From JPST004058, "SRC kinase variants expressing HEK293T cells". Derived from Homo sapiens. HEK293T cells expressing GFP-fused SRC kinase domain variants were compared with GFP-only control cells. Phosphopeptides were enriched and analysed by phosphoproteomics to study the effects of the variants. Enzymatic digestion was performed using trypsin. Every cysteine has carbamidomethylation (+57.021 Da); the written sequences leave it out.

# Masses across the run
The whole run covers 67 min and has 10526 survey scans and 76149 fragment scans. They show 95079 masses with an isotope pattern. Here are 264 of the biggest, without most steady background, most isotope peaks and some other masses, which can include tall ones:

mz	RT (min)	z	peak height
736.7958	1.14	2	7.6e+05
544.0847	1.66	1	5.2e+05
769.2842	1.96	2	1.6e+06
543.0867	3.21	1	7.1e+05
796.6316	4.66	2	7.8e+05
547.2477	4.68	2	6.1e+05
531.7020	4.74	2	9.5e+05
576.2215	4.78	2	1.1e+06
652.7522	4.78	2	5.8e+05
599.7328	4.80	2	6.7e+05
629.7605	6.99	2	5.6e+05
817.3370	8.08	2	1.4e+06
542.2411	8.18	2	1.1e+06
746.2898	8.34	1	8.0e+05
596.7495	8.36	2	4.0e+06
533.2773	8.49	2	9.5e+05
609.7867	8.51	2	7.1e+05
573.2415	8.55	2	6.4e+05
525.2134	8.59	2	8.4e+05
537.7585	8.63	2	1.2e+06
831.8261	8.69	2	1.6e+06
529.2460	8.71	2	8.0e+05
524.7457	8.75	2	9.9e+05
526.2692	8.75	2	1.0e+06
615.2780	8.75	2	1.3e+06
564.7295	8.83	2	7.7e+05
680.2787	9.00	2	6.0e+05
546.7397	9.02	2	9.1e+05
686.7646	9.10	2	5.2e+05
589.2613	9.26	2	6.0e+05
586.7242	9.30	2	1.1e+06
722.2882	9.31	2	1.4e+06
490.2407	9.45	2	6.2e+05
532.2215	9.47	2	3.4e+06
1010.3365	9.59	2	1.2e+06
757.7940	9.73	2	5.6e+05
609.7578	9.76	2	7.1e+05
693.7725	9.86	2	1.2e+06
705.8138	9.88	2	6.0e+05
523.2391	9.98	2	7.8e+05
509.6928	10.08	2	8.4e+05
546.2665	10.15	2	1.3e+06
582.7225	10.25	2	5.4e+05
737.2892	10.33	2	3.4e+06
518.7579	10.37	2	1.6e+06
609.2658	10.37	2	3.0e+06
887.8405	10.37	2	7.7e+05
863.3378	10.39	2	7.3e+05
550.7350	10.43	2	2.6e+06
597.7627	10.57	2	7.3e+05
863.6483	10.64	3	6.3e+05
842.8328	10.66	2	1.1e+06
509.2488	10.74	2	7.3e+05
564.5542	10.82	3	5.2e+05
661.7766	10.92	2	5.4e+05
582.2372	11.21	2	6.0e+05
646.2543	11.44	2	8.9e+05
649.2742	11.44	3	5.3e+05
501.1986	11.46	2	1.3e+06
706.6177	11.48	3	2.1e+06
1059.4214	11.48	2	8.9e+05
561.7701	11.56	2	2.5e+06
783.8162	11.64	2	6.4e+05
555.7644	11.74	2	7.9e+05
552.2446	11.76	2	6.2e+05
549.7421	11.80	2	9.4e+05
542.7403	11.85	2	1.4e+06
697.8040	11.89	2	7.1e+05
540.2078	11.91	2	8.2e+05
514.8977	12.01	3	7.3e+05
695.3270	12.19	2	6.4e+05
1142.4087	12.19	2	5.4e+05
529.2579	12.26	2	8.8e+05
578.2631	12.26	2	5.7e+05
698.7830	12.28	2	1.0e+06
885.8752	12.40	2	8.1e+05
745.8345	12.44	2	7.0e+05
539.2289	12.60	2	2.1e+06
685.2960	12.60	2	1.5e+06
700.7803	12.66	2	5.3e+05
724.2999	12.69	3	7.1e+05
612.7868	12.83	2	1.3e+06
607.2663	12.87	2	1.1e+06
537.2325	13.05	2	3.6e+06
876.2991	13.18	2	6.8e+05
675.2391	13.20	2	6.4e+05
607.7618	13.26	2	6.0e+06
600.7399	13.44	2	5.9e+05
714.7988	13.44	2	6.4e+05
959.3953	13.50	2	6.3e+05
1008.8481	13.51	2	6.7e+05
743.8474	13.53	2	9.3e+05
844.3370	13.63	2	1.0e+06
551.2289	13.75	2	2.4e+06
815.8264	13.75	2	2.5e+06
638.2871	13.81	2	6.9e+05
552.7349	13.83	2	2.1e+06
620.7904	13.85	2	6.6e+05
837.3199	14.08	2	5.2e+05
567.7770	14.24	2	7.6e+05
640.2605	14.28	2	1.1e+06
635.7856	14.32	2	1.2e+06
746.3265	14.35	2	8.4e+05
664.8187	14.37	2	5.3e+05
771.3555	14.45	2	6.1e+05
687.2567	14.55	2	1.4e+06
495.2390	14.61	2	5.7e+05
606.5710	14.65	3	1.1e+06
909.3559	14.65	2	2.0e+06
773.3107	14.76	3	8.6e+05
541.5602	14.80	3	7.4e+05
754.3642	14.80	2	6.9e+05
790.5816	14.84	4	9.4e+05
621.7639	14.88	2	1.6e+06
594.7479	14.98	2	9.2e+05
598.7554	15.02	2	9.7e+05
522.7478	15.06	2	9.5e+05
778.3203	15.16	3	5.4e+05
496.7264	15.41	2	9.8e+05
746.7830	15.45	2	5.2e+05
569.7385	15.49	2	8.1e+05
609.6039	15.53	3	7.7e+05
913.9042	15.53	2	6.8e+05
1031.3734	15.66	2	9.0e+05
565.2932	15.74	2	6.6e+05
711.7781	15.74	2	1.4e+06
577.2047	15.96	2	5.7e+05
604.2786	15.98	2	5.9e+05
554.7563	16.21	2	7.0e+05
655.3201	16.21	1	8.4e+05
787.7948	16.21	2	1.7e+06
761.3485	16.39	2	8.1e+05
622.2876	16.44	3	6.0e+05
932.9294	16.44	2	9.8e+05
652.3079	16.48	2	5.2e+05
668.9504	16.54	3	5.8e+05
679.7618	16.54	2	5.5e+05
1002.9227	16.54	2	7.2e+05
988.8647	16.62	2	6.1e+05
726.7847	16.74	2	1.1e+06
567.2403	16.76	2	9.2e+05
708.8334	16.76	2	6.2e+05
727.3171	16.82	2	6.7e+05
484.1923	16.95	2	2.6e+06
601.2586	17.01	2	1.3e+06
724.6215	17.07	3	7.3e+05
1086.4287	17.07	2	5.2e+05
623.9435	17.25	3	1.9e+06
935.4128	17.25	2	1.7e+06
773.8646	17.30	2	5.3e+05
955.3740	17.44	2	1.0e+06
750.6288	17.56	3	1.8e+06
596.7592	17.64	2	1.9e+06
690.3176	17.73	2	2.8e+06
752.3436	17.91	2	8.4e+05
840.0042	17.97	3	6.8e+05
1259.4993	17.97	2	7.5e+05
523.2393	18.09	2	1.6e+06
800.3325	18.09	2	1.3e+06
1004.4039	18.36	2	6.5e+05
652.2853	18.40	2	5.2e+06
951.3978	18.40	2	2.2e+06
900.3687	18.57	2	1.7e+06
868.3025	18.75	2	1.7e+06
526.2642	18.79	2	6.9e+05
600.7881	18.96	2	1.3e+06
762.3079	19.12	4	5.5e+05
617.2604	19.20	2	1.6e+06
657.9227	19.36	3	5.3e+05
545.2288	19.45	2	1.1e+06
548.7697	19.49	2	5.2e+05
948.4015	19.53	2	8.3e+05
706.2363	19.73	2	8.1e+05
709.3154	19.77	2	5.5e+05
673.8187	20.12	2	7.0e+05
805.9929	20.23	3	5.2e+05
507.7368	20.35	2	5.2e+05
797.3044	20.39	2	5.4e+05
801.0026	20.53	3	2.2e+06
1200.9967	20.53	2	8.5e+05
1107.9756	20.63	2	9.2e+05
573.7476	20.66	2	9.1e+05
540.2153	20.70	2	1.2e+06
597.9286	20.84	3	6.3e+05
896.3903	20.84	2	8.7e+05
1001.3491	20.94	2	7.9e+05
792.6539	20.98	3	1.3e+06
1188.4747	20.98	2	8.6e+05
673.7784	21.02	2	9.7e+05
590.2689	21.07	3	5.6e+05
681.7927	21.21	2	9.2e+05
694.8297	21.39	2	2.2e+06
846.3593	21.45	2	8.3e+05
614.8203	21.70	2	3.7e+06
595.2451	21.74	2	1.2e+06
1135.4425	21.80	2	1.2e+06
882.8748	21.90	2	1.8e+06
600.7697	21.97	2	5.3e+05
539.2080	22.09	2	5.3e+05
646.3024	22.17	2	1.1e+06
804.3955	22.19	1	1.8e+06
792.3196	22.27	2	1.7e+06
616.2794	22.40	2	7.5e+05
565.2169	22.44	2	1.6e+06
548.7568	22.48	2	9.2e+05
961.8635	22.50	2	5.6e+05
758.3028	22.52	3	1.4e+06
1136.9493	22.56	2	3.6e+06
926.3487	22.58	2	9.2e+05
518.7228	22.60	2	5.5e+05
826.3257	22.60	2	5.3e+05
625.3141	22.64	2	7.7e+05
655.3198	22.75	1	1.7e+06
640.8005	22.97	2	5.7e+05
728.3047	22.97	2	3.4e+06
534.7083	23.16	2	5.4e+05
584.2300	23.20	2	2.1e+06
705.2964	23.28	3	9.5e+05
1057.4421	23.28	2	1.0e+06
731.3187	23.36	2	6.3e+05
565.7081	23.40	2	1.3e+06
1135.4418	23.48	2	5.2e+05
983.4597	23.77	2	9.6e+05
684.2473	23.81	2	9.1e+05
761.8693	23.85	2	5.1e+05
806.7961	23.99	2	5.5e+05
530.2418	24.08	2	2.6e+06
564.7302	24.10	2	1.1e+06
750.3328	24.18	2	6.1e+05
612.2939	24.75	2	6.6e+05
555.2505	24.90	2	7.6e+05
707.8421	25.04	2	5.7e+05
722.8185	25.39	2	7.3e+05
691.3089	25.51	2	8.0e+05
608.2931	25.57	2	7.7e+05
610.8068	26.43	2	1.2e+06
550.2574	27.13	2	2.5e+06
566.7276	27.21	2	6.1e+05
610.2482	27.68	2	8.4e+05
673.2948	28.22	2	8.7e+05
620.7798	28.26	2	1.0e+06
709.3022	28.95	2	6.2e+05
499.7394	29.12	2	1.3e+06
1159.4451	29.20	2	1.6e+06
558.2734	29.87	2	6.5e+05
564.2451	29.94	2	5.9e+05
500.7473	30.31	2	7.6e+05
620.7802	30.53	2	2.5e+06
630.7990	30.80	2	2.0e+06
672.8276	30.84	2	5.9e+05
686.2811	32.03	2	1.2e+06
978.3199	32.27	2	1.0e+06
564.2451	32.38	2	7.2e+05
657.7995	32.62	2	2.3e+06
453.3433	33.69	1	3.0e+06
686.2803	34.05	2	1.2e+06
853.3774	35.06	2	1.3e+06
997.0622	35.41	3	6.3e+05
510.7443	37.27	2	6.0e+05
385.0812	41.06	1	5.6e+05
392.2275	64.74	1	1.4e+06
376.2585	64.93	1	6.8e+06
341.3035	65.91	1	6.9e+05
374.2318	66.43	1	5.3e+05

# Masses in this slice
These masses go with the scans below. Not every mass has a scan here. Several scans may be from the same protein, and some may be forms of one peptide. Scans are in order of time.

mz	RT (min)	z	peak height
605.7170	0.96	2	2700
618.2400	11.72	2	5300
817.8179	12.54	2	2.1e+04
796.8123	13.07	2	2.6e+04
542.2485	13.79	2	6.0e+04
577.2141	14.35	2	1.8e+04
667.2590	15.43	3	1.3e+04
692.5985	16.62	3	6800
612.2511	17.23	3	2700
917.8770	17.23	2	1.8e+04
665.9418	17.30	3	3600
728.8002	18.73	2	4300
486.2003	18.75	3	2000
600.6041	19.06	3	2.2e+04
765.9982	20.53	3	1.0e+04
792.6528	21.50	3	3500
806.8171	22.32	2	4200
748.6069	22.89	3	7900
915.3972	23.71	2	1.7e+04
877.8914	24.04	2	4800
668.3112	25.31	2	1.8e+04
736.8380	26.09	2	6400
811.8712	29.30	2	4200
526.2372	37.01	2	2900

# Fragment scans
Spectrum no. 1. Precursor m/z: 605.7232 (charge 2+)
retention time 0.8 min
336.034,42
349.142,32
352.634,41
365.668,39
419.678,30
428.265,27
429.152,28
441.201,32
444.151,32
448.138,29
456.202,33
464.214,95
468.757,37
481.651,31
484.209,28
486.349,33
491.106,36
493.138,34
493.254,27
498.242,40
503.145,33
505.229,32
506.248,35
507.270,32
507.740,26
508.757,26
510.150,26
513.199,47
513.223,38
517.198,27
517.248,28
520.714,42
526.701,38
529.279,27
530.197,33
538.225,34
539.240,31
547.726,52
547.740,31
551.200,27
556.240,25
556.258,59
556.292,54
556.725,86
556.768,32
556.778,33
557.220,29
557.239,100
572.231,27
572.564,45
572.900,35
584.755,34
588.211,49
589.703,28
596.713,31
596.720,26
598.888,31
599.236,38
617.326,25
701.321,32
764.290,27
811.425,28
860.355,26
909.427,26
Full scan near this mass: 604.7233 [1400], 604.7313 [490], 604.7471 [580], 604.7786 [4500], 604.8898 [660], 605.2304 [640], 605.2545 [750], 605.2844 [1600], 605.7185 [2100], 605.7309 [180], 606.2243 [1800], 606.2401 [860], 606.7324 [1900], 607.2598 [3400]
Putative peptide: KS(ph)DGGSDS(ph)GIK
P(correct): 0.20
Lower-ranked matches: KS(ph)DGGS(ph)DSGIK (confidence 0.10); another sequence or form (confidence 0.70)
The site of the modification is ambiguous.
Protein: Neuron navigator 2 (NAV2, Q8IVL1), if the peptide is right
Ion assignments, taking the likeliest candidate:
484.209  y4
556.725  p-H3PO4 2+
596.720  p-H2O 2+
599.236  y5

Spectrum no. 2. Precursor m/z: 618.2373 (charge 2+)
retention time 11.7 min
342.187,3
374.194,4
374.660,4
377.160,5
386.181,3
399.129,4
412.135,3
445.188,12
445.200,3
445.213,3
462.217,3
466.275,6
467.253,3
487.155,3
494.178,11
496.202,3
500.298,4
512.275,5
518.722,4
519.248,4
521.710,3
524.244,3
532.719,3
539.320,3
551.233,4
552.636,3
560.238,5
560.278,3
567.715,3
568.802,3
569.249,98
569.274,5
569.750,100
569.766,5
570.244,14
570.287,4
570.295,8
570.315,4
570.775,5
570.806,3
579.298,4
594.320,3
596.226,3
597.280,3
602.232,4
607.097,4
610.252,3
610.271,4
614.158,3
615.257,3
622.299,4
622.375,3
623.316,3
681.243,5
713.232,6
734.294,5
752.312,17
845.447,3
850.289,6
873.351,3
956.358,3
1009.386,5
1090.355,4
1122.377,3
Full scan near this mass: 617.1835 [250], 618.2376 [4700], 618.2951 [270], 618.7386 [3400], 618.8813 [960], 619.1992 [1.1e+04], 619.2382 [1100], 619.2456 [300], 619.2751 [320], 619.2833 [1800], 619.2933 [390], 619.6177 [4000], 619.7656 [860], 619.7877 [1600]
Putative peptide: TFHHVY(ph)S(ph)GK
P(correct): 0.99
Lower-ranked matches: none
Protein: Nucleolar RNA helicase 2 (DDX21, Q9NR30)
Ion assignments:
374.194  internal HHV
386.181  b3
445.188  y7-H3PO4 2+
494.178  y7 2+
496.202  b8-H3PO4 2+
518.722  y8-H3PO4 2+
567.715  y8 2+
569.249  p-H3PO4 2+
569.750  p-H3PO4 2+ isotope
614.158  y4
615.257  y5-H3PO4
622.299  b5
713.232  y5
752.312  y6-H3PO4
850.289  y6

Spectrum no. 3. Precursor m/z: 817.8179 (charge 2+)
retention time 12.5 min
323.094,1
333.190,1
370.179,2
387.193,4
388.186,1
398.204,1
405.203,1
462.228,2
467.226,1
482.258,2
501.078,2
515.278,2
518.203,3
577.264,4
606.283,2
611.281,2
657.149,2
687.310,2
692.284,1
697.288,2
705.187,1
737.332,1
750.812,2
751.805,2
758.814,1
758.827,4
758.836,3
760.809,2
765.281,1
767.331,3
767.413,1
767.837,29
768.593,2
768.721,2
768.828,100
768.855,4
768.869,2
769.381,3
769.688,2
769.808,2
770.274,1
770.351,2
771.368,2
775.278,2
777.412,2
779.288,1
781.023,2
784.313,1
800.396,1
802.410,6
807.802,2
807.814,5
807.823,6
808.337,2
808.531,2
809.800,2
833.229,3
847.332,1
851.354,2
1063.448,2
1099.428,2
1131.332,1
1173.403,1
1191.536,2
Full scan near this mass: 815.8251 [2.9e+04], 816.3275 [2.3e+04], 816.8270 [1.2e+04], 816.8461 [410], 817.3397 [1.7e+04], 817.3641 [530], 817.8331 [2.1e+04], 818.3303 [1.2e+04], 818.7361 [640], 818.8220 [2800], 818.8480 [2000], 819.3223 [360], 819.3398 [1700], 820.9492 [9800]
Putative peptide: unidentified

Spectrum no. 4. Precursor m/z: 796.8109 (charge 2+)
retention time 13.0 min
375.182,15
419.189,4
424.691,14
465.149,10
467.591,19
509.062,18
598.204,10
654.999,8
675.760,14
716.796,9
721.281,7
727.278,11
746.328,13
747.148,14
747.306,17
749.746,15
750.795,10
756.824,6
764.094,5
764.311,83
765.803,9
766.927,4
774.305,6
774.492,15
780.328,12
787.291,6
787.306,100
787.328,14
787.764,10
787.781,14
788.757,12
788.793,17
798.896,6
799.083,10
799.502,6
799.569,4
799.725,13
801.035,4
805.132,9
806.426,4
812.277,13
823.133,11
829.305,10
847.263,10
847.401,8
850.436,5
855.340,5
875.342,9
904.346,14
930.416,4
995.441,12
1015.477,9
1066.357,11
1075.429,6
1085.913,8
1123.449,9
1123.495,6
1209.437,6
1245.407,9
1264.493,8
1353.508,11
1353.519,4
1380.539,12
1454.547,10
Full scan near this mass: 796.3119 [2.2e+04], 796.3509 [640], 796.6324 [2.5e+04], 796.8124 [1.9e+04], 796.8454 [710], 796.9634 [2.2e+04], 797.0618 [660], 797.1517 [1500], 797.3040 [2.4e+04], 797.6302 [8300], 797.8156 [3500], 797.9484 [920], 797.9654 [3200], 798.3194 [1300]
Putative peptide: HTDDEM(ox)TGY(ph)VATR at M+1
P(correct): 0.60
Lower-ranked matches: another sequence or form (confidence 0.40)
Protein: Mitogen-activated protein kinase 14 (MAPK14, Q16539), if the peptide is right
Ion assignments:
598.204  b5
746.328  y6
747.306  p-H3PO4 2+
764.311  p-CH4SO 2+
787.306  p-H2O 2+
787.781  p-NH3 2+
1123.449  y9
1245.407  b10
1353.508  y11
1454.547  y12

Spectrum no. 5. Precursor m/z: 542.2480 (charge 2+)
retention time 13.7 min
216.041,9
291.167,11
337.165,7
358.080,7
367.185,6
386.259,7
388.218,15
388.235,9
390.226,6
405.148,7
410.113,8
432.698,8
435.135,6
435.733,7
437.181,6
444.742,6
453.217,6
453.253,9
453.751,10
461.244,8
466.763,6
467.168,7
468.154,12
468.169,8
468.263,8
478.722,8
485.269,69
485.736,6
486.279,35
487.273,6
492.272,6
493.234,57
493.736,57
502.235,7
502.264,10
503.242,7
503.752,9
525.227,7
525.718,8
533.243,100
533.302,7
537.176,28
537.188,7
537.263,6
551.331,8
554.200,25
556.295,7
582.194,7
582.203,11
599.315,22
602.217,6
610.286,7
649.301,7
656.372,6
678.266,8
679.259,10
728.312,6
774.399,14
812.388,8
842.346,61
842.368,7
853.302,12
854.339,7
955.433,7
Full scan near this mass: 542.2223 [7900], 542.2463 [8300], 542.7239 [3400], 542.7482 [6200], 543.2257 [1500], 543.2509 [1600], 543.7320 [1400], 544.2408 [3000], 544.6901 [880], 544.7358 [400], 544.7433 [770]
Putative peptide: QIY(ph)NPPSGK
P(correct): 0.99
Lower-ranked matches: none
Protein: Apoptosis inhibitor 5 (API5, Q9BZZ5)
Ion assignments:
216.041  imm(Y(ph))
291.167  y3
388.218  y4
467.168  b3-H2O
468.154  b3-NH3
485.269  y5
533.243  p-H2O 2+
582.194  b4-NH3
599.315  y6
678.266  b5-H2O
679.259  b5-NH3
842.346  y7
955.433  y8

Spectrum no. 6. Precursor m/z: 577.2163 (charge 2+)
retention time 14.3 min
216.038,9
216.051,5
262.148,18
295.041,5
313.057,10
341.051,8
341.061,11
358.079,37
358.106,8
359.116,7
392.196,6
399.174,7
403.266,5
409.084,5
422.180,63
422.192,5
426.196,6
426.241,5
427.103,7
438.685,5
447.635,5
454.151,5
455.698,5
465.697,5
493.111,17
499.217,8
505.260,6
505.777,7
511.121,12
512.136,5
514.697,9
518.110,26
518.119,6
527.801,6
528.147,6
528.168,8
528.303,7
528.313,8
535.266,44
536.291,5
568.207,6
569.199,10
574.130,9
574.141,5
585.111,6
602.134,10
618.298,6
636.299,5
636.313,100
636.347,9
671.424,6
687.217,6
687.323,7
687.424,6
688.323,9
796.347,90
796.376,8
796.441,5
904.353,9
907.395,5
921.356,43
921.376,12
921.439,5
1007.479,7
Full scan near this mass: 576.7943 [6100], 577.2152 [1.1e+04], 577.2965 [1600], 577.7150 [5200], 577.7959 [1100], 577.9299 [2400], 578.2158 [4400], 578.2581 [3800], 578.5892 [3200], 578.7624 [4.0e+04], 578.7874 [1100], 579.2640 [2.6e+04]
Putative peptide: Y(ph)NCTLCSR
P(correct): 0.99
Lower-ranked matches: none
Protein: DNA-directed RNA polymerase I subunit RPA2 (POLR1B, Q9H9Y6)
Ion assignments:
216.038  a1
262.148  y2
341.051  b2-NH3
358.079  b2
422.180  y3
455.698  y7 2+
518.110  b3
535.266  y4
568.207  p-H2O 2+
602.134  b4-NH3
618.298  y5-H2O
636.313  y5
796.347  y6

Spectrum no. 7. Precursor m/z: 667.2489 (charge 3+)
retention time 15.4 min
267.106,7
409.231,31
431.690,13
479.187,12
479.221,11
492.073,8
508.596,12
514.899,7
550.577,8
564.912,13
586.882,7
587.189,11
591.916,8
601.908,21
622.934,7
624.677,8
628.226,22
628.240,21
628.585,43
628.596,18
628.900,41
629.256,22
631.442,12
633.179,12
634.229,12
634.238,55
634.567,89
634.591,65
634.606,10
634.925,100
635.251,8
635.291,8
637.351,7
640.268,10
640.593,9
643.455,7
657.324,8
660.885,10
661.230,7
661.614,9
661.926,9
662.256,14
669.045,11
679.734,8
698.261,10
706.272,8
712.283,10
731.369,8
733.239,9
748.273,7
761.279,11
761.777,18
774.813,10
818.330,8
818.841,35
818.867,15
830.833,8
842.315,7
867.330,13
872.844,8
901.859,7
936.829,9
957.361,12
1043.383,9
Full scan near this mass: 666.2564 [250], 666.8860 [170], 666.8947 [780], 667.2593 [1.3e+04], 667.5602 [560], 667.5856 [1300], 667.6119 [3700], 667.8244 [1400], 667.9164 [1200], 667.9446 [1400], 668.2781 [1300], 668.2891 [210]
Putative peptide: EHPDPGS(ph)KDPEEDY(ph)PK
P(correct): 0.90
Lower-ranked matches: none
Protein: Set1/Ash2 histone methyltransferase complex subunit ASH2 (ASH2L, Q9UBL3)
Ion assignments:
267.106  b2
479.187  b4
634.591  p-H3PO4 3+
634.925  p-H3PO4 3+ isotope
635.251  b11 2+
712.283  y12-H3PO4 2+
748.273  b13-H2O 2+
761.279  y12 2+
761.777  y12 2+ isotope
818.330  y14-H3PO4 2+
867.330  y14 2+
957.361  y7
1043.383  b9

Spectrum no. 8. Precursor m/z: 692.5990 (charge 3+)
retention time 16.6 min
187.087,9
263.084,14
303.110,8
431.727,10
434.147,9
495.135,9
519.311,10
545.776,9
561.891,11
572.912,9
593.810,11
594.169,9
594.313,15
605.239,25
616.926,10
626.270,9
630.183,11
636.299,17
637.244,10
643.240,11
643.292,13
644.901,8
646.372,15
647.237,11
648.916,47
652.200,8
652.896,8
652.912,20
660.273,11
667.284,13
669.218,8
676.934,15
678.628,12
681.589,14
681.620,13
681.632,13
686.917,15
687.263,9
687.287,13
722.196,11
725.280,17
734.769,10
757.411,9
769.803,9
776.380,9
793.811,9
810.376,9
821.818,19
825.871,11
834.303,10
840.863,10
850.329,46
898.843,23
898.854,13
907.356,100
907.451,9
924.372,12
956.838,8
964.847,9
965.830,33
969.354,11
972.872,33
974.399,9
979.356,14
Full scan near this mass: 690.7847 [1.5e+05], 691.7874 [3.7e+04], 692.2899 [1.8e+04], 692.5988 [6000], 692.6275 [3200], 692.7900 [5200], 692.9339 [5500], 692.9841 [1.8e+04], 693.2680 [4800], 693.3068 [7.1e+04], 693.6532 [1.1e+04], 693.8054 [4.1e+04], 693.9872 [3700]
Putative peptide: MMNGGHY(ph)TY(ph)SENRVEK
P(correct): 0.90
Lower-ranked matches: none
Protein: Parkinson disease protein 7 (PARK7, Q99497)
Ion assignments:
263.084  b2
303.110  internal MNG
434.147  b4
495.135  internal GGHY(ph)
605.239  y14 3+
648.916  y15 3+
686.917  p-NH3 3+
821.818  y12 2+
850.329  y13 2+
898.843  y14-NH3 2+
907.356  y14 2+
956.838  b15-NH3 2+
972.872  y15 2+

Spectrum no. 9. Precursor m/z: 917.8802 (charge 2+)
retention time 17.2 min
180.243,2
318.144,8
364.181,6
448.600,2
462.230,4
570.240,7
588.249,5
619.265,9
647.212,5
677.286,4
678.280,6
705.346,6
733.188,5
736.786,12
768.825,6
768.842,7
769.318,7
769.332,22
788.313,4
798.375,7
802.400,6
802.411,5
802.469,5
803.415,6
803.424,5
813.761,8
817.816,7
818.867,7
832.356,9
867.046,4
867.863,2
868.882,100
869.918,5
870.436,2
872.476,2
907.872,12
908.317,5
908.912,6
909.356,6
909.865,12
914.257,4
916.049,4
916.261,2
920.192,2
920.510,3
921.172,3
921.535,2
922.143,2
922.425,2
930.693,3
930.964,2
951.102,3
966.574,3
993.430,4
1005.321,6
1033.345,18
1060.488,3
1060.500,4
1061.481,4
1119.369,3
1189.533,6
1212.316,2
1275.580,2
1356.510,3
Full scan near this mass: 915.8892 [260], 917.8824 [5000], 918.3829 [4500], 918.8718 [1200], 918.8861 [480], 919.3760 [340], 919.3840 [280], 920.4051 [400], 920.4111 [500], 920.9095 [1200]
Putative peptide: TVYS(ph)DEEEPKDESAR
P(correct): 0.95
Lower-ranked matches: TVY(ph)SDEEEPKDESAR (confidence 0.05)
The site of the modification is ambiguous.
Protein: Membrane-associated progesterone receptor component 1 (PGRMC1, O00264)
Ion assignments, taking the likeliest candidate:
364.181  b3
462.230  y4
677.286  b6-H3PO4
705.346  y6
768.825  y13-H3PO4 2+
802.411  y7
817.816  y13 2+
868.882  p-H3PO4 2+
909.356  p-NH3 2+
909.865  p-NH3 2+ isotope
1033.345  b8
1060.488  y9
1189.533  y10
1356.510  b11-NH3

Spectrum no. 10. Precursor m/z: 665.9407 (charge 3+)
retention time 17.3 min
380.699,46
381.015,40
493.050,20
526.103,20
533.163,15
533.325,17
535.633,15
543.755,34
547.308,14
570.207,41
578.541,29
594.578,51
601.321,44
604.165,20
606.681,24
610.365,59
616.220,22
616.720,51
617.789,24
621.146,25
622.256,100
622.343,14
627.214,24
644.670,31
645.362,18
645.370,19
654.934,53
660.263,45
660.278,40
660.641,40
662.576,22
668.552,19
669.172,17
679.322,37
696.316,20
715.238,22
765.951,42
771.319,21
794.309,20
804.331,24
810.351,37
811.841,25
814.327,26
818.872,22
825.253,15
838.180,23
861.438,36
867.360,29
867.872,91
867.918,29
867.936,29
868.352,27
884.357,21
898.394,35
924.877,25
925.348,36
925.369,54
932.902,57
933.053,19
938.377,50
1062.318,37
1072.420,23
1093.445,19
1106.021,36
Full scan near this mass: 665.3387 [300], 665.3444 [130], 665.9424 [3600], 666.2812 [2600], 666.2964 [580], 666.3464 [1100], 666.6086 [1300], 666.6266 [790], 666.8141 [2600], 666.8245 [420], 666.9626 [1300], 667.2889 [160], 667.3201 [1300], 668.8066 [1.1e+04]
Against scan 8, the neutral mass is about 79.97 Da lighter. Moved by the same mass, divided by the ion's charge: that scan's y13 2+ to 810.351, y14 2+ to 867.360, y15 2+ to 932.902, y15 3+ to 622.256.
Putative peptide: MMNGGHY(ph)TYSENRVEK
P(correct): 0.75
Lower-ranked matches: MMNGGHYTY(ph)SENRVEK (confidence 0.15)
The site of the modification is ambiguous.
Protein: Parkinson disease protein 7 (PARK7, Q99497)
Ion assignments, taking the likeliest candidate:
622.256  y15 3+
645.370  y5
660.263  p-NH3 3+
810.351  y13 2+
861.438  y7
867.360  y14 2+
925.348  b15 2+
932.902  y15 2+

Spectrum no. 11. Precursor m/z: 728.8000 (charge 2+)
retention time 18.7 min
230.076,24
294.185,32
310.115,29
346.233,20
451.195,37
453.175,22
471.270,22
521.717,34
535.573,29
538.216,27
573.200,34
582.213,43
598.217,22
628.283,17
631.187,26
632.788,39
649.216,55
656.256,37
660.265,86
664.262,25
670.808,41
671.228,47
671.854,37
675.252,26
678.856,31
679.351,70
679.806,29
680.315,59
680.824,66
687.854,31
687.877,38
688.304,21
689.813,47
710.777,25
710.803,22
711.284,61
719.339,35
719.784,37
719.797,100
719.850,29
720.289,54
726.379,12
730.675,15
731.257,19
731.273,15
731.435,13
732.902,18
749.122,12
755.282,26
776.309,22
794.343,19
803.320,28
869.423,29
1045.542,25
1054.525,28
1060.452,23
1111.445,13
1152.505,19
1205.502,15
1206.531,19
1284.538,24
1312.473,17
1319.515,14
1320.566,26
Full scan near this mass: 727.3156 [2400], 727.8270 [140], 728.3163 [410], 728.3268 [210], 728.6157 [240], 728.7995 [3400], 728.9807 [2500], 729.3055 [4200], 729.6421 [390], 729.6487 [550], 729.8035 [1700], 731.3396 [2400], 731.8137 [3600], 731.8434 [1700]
Putative peptide: HDGSHEGTVY(ph)FK
P(correct): 0.90
Lower-ranked matches: none
Protein: Tubulin-specific chaperone E (TBCE, Q15813)
Ion assignments:
294.185  y2
310.115  b3
521.717  y8-H2O 2+
573.200  b10-H2O 2+
582.213  b10 2+
660.265  y11 2+
679.806  p-H3PO4 2+
719.797  p-H2O 2+
720.289  p-NH3 2+
794.343  y6
803.320  b8-H2O
1060.452  y8
1319.515  y11

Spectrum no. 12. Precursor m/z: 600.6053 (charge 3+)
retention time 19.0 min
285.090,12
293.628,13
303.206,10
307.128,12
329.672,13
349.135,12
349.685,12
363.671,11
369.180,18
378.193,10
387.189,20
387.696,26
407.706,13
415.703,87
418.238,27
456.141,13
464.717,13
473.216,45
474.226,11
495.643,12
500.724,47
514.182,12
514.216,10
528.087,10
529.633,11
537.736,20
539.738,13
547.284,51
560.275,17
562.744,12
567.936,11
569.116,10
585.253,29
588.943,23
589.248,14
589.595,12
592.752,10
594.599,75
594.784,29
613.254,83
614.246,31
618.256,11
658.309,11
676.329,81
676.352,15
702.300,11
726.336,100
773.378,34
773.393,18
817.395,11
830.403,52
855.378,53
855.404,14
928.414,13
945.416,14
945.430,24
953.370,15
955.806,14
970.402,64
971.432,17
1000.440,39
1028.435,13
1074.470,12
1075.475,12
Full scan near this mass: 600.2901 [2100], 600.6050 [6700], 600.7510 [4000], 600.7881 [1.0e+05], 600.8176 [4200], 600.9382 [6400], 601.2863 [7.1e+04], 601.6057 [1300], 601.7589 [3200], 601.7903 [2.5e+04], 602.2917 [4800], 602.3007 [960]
Putative peptide: NRY(ph)VLEDGPEEDRK
P(correct): 0.99
Lower-ranked matches: none
Protein: Tubulin-specific chaperone E (TBCE, Q15813)
Ion assignments:
307.128  b4 2+
363.671  b5 2+
378.193  y6-H2O 2+
387.189  y6 2+
415.703  y7 2+
418.238  y3
473.216  y8 2+
514.182  b3
514.216  b8 2+
537.736  y9 2+
547.284  y4
562.744  b9 2+
567.936  p-H3PO4 3+
585.253  a4
594.599  p-H2O 3+
613.254  b4
618.256  b10-H2O 2+
658.309  y5-H2O
676.329  y5
726.336  b5
773.378  y6
830.403  y7
855.378  b6
928.414  y8-NH3
945.430  y8
953.370  b7-NH3
970.402  b7
1074.470  y9
1075.475  y9 isotope

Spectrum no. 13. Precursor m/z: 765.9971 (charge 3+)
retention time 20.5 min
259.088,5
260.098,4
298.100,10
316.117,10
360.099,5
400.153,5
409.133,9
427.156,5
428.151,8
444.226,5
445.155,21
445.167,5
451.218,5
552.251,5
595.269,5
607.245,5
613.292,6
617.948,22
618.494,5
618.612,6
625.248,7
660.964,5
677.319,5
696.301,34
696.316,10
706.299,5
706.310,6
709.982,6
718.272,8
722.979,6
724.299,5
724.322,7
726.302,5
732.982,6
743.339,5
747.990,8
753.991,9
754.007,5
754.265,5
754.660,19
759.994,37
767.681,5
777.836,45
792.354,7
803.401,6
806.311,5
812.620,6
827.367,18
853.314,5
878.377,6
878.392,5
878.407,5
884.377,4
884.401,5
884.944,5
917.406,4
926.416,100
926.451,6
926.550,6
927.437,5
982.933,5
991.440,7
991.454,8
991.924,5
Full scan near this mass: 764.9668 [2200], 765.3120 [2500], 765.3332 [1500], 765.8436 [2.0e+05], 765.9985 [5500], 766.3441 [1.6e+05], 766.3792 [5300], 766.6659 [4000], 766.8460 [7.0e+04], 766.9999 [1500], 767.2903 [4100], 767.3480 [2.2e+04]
Putative peptide: EGEEPTVYSDEEEPKDESAR
P(correct): 0.90
Lower-ranked matches: none
Protein: Membrane-associated progesterone receptor component 1 (PGRMC1, O00264)
Ion assignments:
298.100  b3-H2O
316.117  b3
444.226  y4-H2O
445.155  b4
451.218  internal TVYS
595.269  y10 2+
625.248  b6-H2O
660.964  y17 3+
696.301  y12 2+
722.979  y19 3+
724.322  b7-H2O
759.994  p-H2O 3+
777.836  y13 2+
827.367  y14 2+
917.406  y16-H2O 2+
926.416  y16 2+

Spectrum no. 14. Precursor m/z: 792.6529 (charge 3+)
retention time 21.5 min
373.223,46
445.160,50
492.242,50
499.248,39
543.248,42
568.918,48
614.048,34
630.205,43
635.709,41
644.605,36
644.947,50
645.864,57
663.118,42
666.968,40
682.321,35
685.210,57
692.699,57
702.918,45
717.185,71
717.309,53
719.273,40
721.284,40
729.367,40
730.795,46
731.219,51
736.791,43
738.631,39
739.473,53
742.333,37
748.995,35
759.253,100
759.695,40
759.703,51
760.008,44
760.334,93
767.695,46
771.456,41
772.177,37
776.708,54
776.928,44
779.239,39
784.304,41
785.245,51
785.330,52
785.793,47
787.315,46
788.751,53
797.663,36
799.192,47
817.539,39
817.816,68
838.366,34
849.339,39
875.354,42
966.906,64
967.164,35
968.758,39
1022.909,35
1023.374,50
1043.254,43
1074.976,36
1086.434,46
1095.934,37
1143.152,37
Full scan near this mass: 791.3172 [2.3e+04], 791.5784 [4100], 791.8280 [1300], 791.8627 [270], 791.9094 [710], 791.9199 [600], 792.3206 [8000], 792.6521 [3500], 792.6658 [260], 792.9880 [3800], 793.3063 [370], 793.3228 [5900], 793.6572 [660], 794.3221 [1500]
Putative peptide: EGEEPTVY(ph)SDEEEPKDESAR
P(correct): 0.50
Lower-ranked matches: EGEEPTVYSDEEEPKDES(ph)AR (confidence 0.05); another sequence or form (confidence 0.45)
The site of the modification is ambiguous.
Protein: Membrane-associated progesterone receptor component 1 (PGRMC1, O00264), if the peptide is right
Ion assignments, taking the likeliest candidate:
445.160  b4
742.333  b7
817.816  y13 2+
1086.434  y18-H2O 2+

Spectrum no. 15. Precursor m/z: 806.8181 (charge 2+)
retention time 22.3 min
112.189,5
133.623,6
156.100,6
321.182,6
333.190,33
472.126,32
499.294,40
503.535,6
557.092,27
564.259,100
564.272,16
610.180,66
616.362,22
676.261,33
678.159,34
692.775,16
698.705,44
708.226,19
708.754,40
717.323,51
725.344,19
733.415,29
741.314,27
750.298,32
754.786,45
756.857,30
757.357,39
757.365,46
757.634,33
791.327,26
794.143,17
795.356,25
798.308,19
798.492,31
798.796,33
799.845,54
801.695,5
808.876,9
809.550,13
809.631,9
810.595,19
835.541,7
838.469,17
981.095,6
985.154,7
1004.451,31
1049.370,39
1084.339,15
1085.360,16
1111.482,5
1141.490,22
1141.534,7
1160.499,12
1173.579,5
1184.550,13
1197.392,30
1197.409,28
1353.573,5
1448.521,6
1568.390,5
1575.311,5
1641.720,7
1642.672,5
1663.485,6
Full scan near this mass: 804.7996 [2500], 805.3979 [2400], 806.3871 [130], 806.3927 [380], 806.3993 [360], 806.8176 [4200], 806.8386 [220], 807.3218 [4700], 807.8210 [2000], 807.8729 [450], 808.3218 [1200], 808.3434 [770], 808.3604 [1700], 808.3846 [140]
Putative peptide: NNY(ph)HPVEDACWK
P(correct): 0.45
Lower-ranked matches: another sequence or form (confidence 0.55)
Protein: DNA ligase 1 (LIG1, P18858), if the peptide is right
Ion assignments:
333.190  y2
472.126  b3
564.259  y4
692.775  y10 2+
798.308  p-NH3 2+
1004.451  y8
1049.370  b8
1141.490  y9
1448.521  b11-H2O

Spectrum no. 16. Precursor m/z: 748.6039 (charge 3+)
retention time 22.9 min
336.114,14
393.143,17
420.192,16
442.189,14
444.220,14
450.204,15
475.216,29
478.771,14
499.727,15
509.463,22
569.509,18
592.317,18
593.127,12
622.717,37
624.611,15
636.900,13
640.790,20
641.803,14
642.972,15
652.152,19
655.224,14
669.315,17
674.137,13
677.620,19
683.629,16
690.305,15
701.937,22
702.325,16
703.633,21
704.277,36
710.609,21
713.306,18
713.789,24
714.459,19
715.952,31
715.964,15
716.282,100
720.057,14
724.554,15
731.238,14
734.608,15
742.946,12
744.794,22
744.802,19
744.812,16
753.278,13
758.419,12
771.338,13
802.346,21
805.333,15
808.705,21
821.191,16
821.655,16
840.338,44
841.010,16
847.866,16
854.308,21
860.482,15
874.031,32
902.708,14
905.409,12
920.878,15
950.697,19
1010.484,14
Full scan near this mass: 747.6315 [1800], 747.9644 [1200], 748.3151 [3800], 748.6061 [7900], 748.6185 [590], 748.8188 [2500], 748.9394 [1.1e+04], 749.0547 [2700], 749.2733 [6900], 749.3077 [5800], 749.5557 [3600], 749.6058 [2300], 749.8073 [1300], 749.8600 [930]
Putative peptide: YGDGGSS(ph)FQS(ph)TTGHCVHMR
P(correct): 0.20
Lower-ranked matches: YGDGGSSFQS(ph)T(ph)TGHCVHMR (confidence 0.15); YGDGGSSFQS(ph)TT(ph)GHCVHMR (confidence 0.15); YGDGGSS(ph)FQST(ph)TGHCVHMR (confidence 0.10); another sequence or form (confidence 0.40)
The site of the modification is ambiguous.
Protein: Heterogeneous nuclear ribonucleoprotein H2 (HNRNPH2, P55795), if the peptide is right
Ion assignments, taking the likeliest candidate:
336.114  b3
393.143  b4
420.192  y6 2+
636.900  y16 3+
702.325  y5
715.952  p-H3PO4 3+
753.278  b8-H3PO4
805.333  y13-H3PO4 2+
854.308  y13 2+

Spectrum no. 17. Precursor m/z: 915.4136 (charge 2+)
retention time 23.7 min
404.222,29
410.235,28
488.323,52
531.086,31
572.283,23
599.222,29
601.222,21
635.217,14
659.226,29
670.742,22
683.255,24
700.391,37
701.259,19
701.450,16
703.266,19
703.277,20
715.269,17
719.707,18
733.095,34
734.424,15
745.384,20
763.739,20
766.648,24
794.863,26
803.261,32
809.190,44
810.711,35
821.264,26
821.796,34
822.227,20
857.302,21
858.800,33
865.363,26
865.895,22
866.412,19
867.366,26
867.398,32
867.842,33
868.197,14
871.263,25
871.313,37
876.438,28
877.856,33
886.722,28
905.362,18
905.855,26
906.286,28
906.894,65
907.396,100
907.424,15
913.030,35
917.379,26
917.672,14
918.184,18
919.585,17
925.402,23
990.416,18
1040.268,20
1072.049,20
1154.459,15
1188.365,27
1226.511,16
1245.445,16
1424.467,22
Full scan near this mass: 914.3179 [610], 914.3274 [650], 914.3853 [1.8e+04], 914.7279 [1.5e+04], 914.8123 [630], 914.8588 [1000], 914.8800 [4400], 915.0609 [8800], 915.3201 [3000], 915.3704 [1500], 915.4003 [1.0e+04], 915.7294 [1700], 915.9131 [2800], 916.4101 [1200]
Putative peptide: NQEDNTGKY(ph)PDIISR
P(correct): 0.30
Lower-ranked matches: NQEDNT(ph)GKYPDIISR (confidence 0.30); another sequence or form (confidence 0.40)
The site of the modification is ambiguous.
Protein: DNA ligase 1 (LIG1, P18858), if the peptide is right
Ion assignments, taking the likeliest candidate:
488.323  y4
601.222  b5
700.391  y6
866.412  p-H3PO4 2+
906.894  p-NH3 2+
907.396  p-NH3 2+ isotope
925.402  y7-H2O

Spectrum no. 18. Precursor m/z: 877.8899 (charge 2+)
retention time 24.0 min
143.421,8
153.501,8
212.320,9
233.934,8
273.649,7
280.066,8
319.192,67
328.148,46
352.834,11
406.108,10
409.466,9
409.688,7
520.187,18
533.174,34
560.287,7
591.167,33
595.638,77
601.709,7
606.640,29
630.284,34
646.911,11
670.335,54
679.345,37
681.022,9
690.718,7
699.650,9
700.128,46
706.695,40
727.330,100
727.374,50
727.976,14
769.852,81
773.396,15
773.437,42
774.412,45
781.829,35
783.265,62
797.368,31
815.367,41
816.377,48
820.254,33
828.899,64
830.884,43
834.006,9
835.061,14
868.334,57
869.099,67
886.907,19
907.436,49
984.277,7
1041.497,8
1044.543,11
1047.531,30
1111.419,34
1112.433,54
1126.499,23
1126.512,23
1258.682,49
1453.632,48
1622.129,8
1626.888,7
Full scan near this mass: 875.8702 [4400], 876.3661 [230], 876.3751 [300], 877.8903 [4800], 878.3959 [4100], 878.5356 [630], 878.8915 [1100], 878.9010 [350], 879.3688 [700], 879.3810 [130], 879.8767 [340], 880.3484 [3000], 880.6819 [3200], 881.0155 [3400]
Putative peptide: AETPTES(ph)VSEPEVATK
P(correct): 0.60
Lower-ranked matches: AETPTESVS(ph)EPEVATK (confidence 0.30)
The site of the modification is ambiguous.
Protein: DNA ligase 1 (LIG1, P18858)
Ion assignments, taking the likeliest candidate:
319.192  y3
328.148  internal ETP
727.330  y13 2+
773.396  y7
797.368  b8-H3PO4
828.899  p-H3PO4 2+
1111.419  b10
1126.499  y10
1453.632  y13

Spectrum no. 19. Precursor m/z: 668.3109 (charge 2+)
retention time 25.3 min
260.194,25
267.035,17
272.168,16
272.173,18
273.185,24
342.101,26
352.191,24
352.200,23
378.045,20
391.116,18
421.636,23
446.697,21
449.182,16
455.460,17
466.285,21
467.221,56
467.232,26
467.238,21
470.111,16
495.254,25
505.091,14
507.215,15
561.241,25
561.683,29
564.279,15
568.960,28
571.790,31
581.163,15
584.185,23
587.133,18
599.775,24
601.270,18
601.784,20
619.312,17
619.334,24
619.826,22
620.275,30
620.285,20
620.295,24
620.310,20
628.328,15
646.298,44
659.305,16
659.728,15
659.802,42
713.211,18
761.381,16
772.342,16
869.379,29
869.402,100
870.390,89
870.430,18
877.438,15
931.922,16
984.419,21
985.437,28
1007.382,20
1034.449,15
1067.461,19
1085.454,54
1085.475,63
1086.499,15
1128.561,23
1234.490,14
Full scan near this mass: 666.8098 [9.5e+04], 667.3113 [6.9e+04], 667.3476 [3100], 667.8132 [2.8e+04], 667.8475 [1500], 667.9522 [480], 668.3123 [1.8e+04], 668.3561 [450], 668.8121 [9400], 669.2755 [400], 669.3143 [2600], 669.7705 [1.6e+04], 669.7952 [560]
Putative peptide: HLTDPSY(ph)GIPR
P(correct): 0.99
Lower-ranked matches: none
Protein: DNA-directed RNA polymerase I subunit RPA2 (POLR1B, Q9H9Y6)
Ion assignments:
272.173  y2
352.200  b3
467.221  b4
564.279  b5
599.775  y10 2+
619.312  p-H3PO4 2+
659.305  p-H2O 2+
659.802  p-NH3 2+
772.342  y6
869.402  y7
984.419  y8
1067.461  y9-H2O
1085.475  y9

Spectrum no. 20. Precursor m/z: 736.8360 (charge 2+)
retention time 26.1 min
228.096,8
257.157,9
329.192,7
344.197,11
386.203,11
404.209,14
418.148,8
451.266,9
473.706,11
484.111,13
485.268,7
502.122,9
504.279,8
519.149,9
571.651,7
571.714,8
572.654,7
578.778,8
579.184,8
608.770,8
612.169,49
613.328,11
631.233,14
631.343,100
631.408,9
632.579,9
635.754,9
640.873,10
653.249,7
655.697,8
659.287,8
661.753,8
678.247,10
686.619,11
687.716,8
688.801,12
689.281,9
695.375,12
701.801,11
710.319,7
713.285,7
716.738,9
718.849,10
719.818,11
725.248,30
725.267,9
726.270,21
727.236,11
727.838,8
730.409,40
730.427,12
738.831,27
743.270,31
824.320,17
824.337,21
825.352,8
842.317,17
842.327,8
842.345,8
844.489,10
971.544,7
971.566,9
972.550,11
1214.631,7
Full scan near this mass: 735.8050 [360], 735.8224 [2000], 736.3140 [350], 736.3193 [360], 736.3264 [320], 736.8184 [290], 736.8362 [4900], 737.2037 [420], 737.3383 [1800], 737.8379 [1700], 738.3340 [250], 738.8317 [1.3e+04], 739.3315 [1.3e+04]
Putative peptide: EEY(ph)QLVQVEQK
P(correct): 0.90
Lower-ranked matches: none
Protein: Nucleolar RNA helicase 2 (DDX21, Q9NR30)
Ion assignments:
386.203  y3-H2O
404.209  y3
484.111  b3-H2O
485.268  y4-H2O
502.122  b3
612.169  b4-H2O
613.328  y5-H2O
631.343  y5
725.248  b5-H2O
727.838  p-H2O 2+
730.409  y6
743.270  b5
824.320  b6-H2O
842.327  b6
971.544  y8

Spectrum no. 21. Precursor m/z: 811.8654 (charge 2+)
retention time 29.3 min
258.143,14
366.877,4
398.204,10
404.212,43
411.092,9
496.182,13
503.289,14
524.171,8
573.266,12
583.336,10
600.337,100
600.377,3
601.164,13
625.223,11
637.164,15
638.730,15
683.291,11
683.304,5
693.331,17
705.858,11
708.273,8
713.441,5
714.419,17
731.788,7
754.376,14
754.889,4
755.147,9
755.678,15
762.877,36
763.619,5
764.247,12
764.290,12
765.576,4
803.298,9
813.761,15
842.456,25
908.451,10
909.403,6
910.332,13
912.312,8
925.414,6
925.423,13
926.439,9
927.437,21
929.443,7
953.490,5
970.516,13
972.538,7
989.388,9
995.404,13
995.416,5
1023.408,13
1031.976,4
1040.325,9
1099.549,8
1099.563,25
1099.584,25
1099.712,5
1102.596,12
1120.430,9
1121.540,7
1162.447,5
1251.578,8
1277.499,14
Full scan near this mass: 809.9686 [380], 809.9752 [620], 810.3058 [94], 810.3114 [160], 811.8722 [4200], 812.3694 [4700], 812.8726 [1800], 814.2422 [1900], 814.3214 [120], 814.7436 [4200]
Putative peptide: NS(ph)EIEQEIPVEQK
P(correct): 0.99
Lower-ranked matches: none
Protein: Nucleolar RNA helicase 2 (DDX21, Q9NR30)
Ion assignments:
258.143  y2-NH3
404.212  y3
411.092  b3
496.182  a4
503.289  y4
524.171  b4
600.337  y5
683.304  b6-H3PO4
705.858  y12-H3PO4 2+
762.877  p-H3PO4 2+
764.247  b6-NH3
842.456  y7
910.332  b7
925.423  b8-H3PO4
953.490  y8-NH3
970.516  y8
995.404  a8
1023.408  b8
1099.563  y9
1121.540  b10-H3PO4

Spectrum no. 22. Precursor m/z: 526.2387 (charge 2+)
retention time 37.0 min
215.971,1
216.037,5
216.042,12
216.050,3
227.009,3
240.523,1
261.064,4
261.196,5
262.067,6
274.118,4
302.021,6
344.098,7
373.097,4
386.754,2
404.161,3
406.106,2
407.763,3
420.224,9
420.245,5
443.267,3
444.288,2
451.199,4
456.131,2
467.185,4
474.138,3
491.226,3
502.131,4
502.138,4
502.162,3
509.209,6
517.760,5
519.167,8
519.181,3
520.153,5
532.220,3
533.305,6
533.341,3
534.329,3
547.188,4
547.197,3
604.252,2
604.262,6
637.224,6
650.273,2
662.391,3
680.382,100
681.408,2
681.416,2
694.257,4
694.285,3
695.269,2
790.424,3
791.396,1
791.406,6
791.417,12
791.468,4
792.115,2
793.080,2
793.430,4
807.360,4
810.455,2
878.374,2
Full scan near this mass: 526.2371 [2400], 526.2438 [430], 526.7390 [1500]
Putative peptide: Y(ph)QFLCLK
P(correct): 0.85
Lower-ranked matches: another sequence or form (confidence 0.15)
Protein: Tubulin-specific chaperone E (TBCE, Q15813)
Ion assignments:
216.042  a1
344.098  a2
420.224  y3
502.138  b3-NH3
519.167  b3
533.305  y4
680.382  y5
791.417  y6-NH3

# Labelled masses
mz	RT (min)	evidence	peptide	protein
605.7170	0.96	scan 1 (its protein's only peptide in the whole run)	KS(ph)DGGSDS(ph)GIK (only a guess)	NAV2, if the peptide is right (rests on one peptide)
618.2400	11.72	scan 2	TFHHVY(ph)S(ph)GK	DDX21
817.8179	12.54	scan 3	no label	-
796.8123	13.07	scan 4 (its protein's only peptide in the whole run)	HTDDEM(ox)TGY(ph)VATR at M+1 (uncertain)	MAPK14, if the peptide is right (rests on one peptide)
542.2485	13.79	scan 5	QIY(ph)NPPSGK	API5
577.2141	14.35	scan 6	Y(ph)NCTLCSR	POLR1B
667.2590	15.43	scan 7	EHPDPGS(ph)KDPEEDY(ph)PK	ASH2L
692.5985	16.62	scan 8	MMNGGHY(ph)TY(ph)SENRVEK	PARK7
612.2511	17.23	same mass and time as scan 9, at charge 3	TVYS(ph)DEEEPKDESAR (site uncertain)	PGRMC1
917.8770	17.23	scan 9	TVYS(ph)DEEEPKDESAR (site uncertain)	PGRMC1
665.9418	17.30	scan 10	MMNGGHY(ph)TYSENRVEK (site uncertain)	PARK7
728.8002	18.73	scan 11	HDGSHEGTVY(ph)FK	TBCE
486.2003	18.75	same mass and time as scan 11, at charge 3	HDGSHEGTVY(ph)FK	TBCE
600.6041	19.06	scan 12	NRY(ph)VLEDGPEEDRK	TBCE
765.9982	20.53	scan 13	EGEEPTVYSDEEEPKDESAR	PGRMC1
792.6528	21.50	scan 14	EGEEPTVY(ph)SDEEEPKDESAR (only a guess)	PGRMC1, if the peptide is right
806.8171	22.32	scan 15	NNY(ph)HPVEDACWK (only a guess)	LIG1, if the peptide is right
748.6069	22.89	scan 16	YGDGGSS(ph)FQS(ph)TTGHCVHMR (only a guess)	HNRNPH2, if the peptide is right
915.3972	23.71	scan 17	NQEDNTGKY(ph)PDIISR (only a guess)	LIG1, if the peptide is right
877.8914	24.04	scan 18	AETPTES(ph)VSEPEVATK (site uncertain)	LIG1
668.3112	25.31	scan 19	HLTDPSY(ph)GIPR	POLR1B
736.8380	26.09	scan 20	EEY(ph)QLVQVEQK	DDX21
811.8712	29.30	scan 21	NS(ph)EIEQEIPVEQK	DDX21
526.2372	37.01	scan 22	Y(ph)QFLCLK	TBCE

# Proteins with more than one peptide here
- Scans 2, 20 and 21: 3 peptides of Nucleolar RNA helicase 2 (DDX21, Q9NR30). These scans cover residues 172-184, 216-224 and 545-555 of its 783 residues.
- Scans 6 and 19: 2 peptides of DNA-directed RNA polymerase I subunit RPA2 (POLR1B, Q9H9Y6). These scans cover residues 18-28 and 1096-1103 of its 1135 residues.
- Scans 9 and 13: 2 peptides of Membrane-associated progesterone receptor component 1 (PGRMC1, O00264). These scans cover residues 173-192 of its 195 residues. Scan 14 may belong here too.
- Scans 11, 12 and 22: 3 peptides of Tubulin-specific chaperone E (TBCE, Q15813). These scans cover residues 49-60, 87-100 and 418-424 of its 527 residues.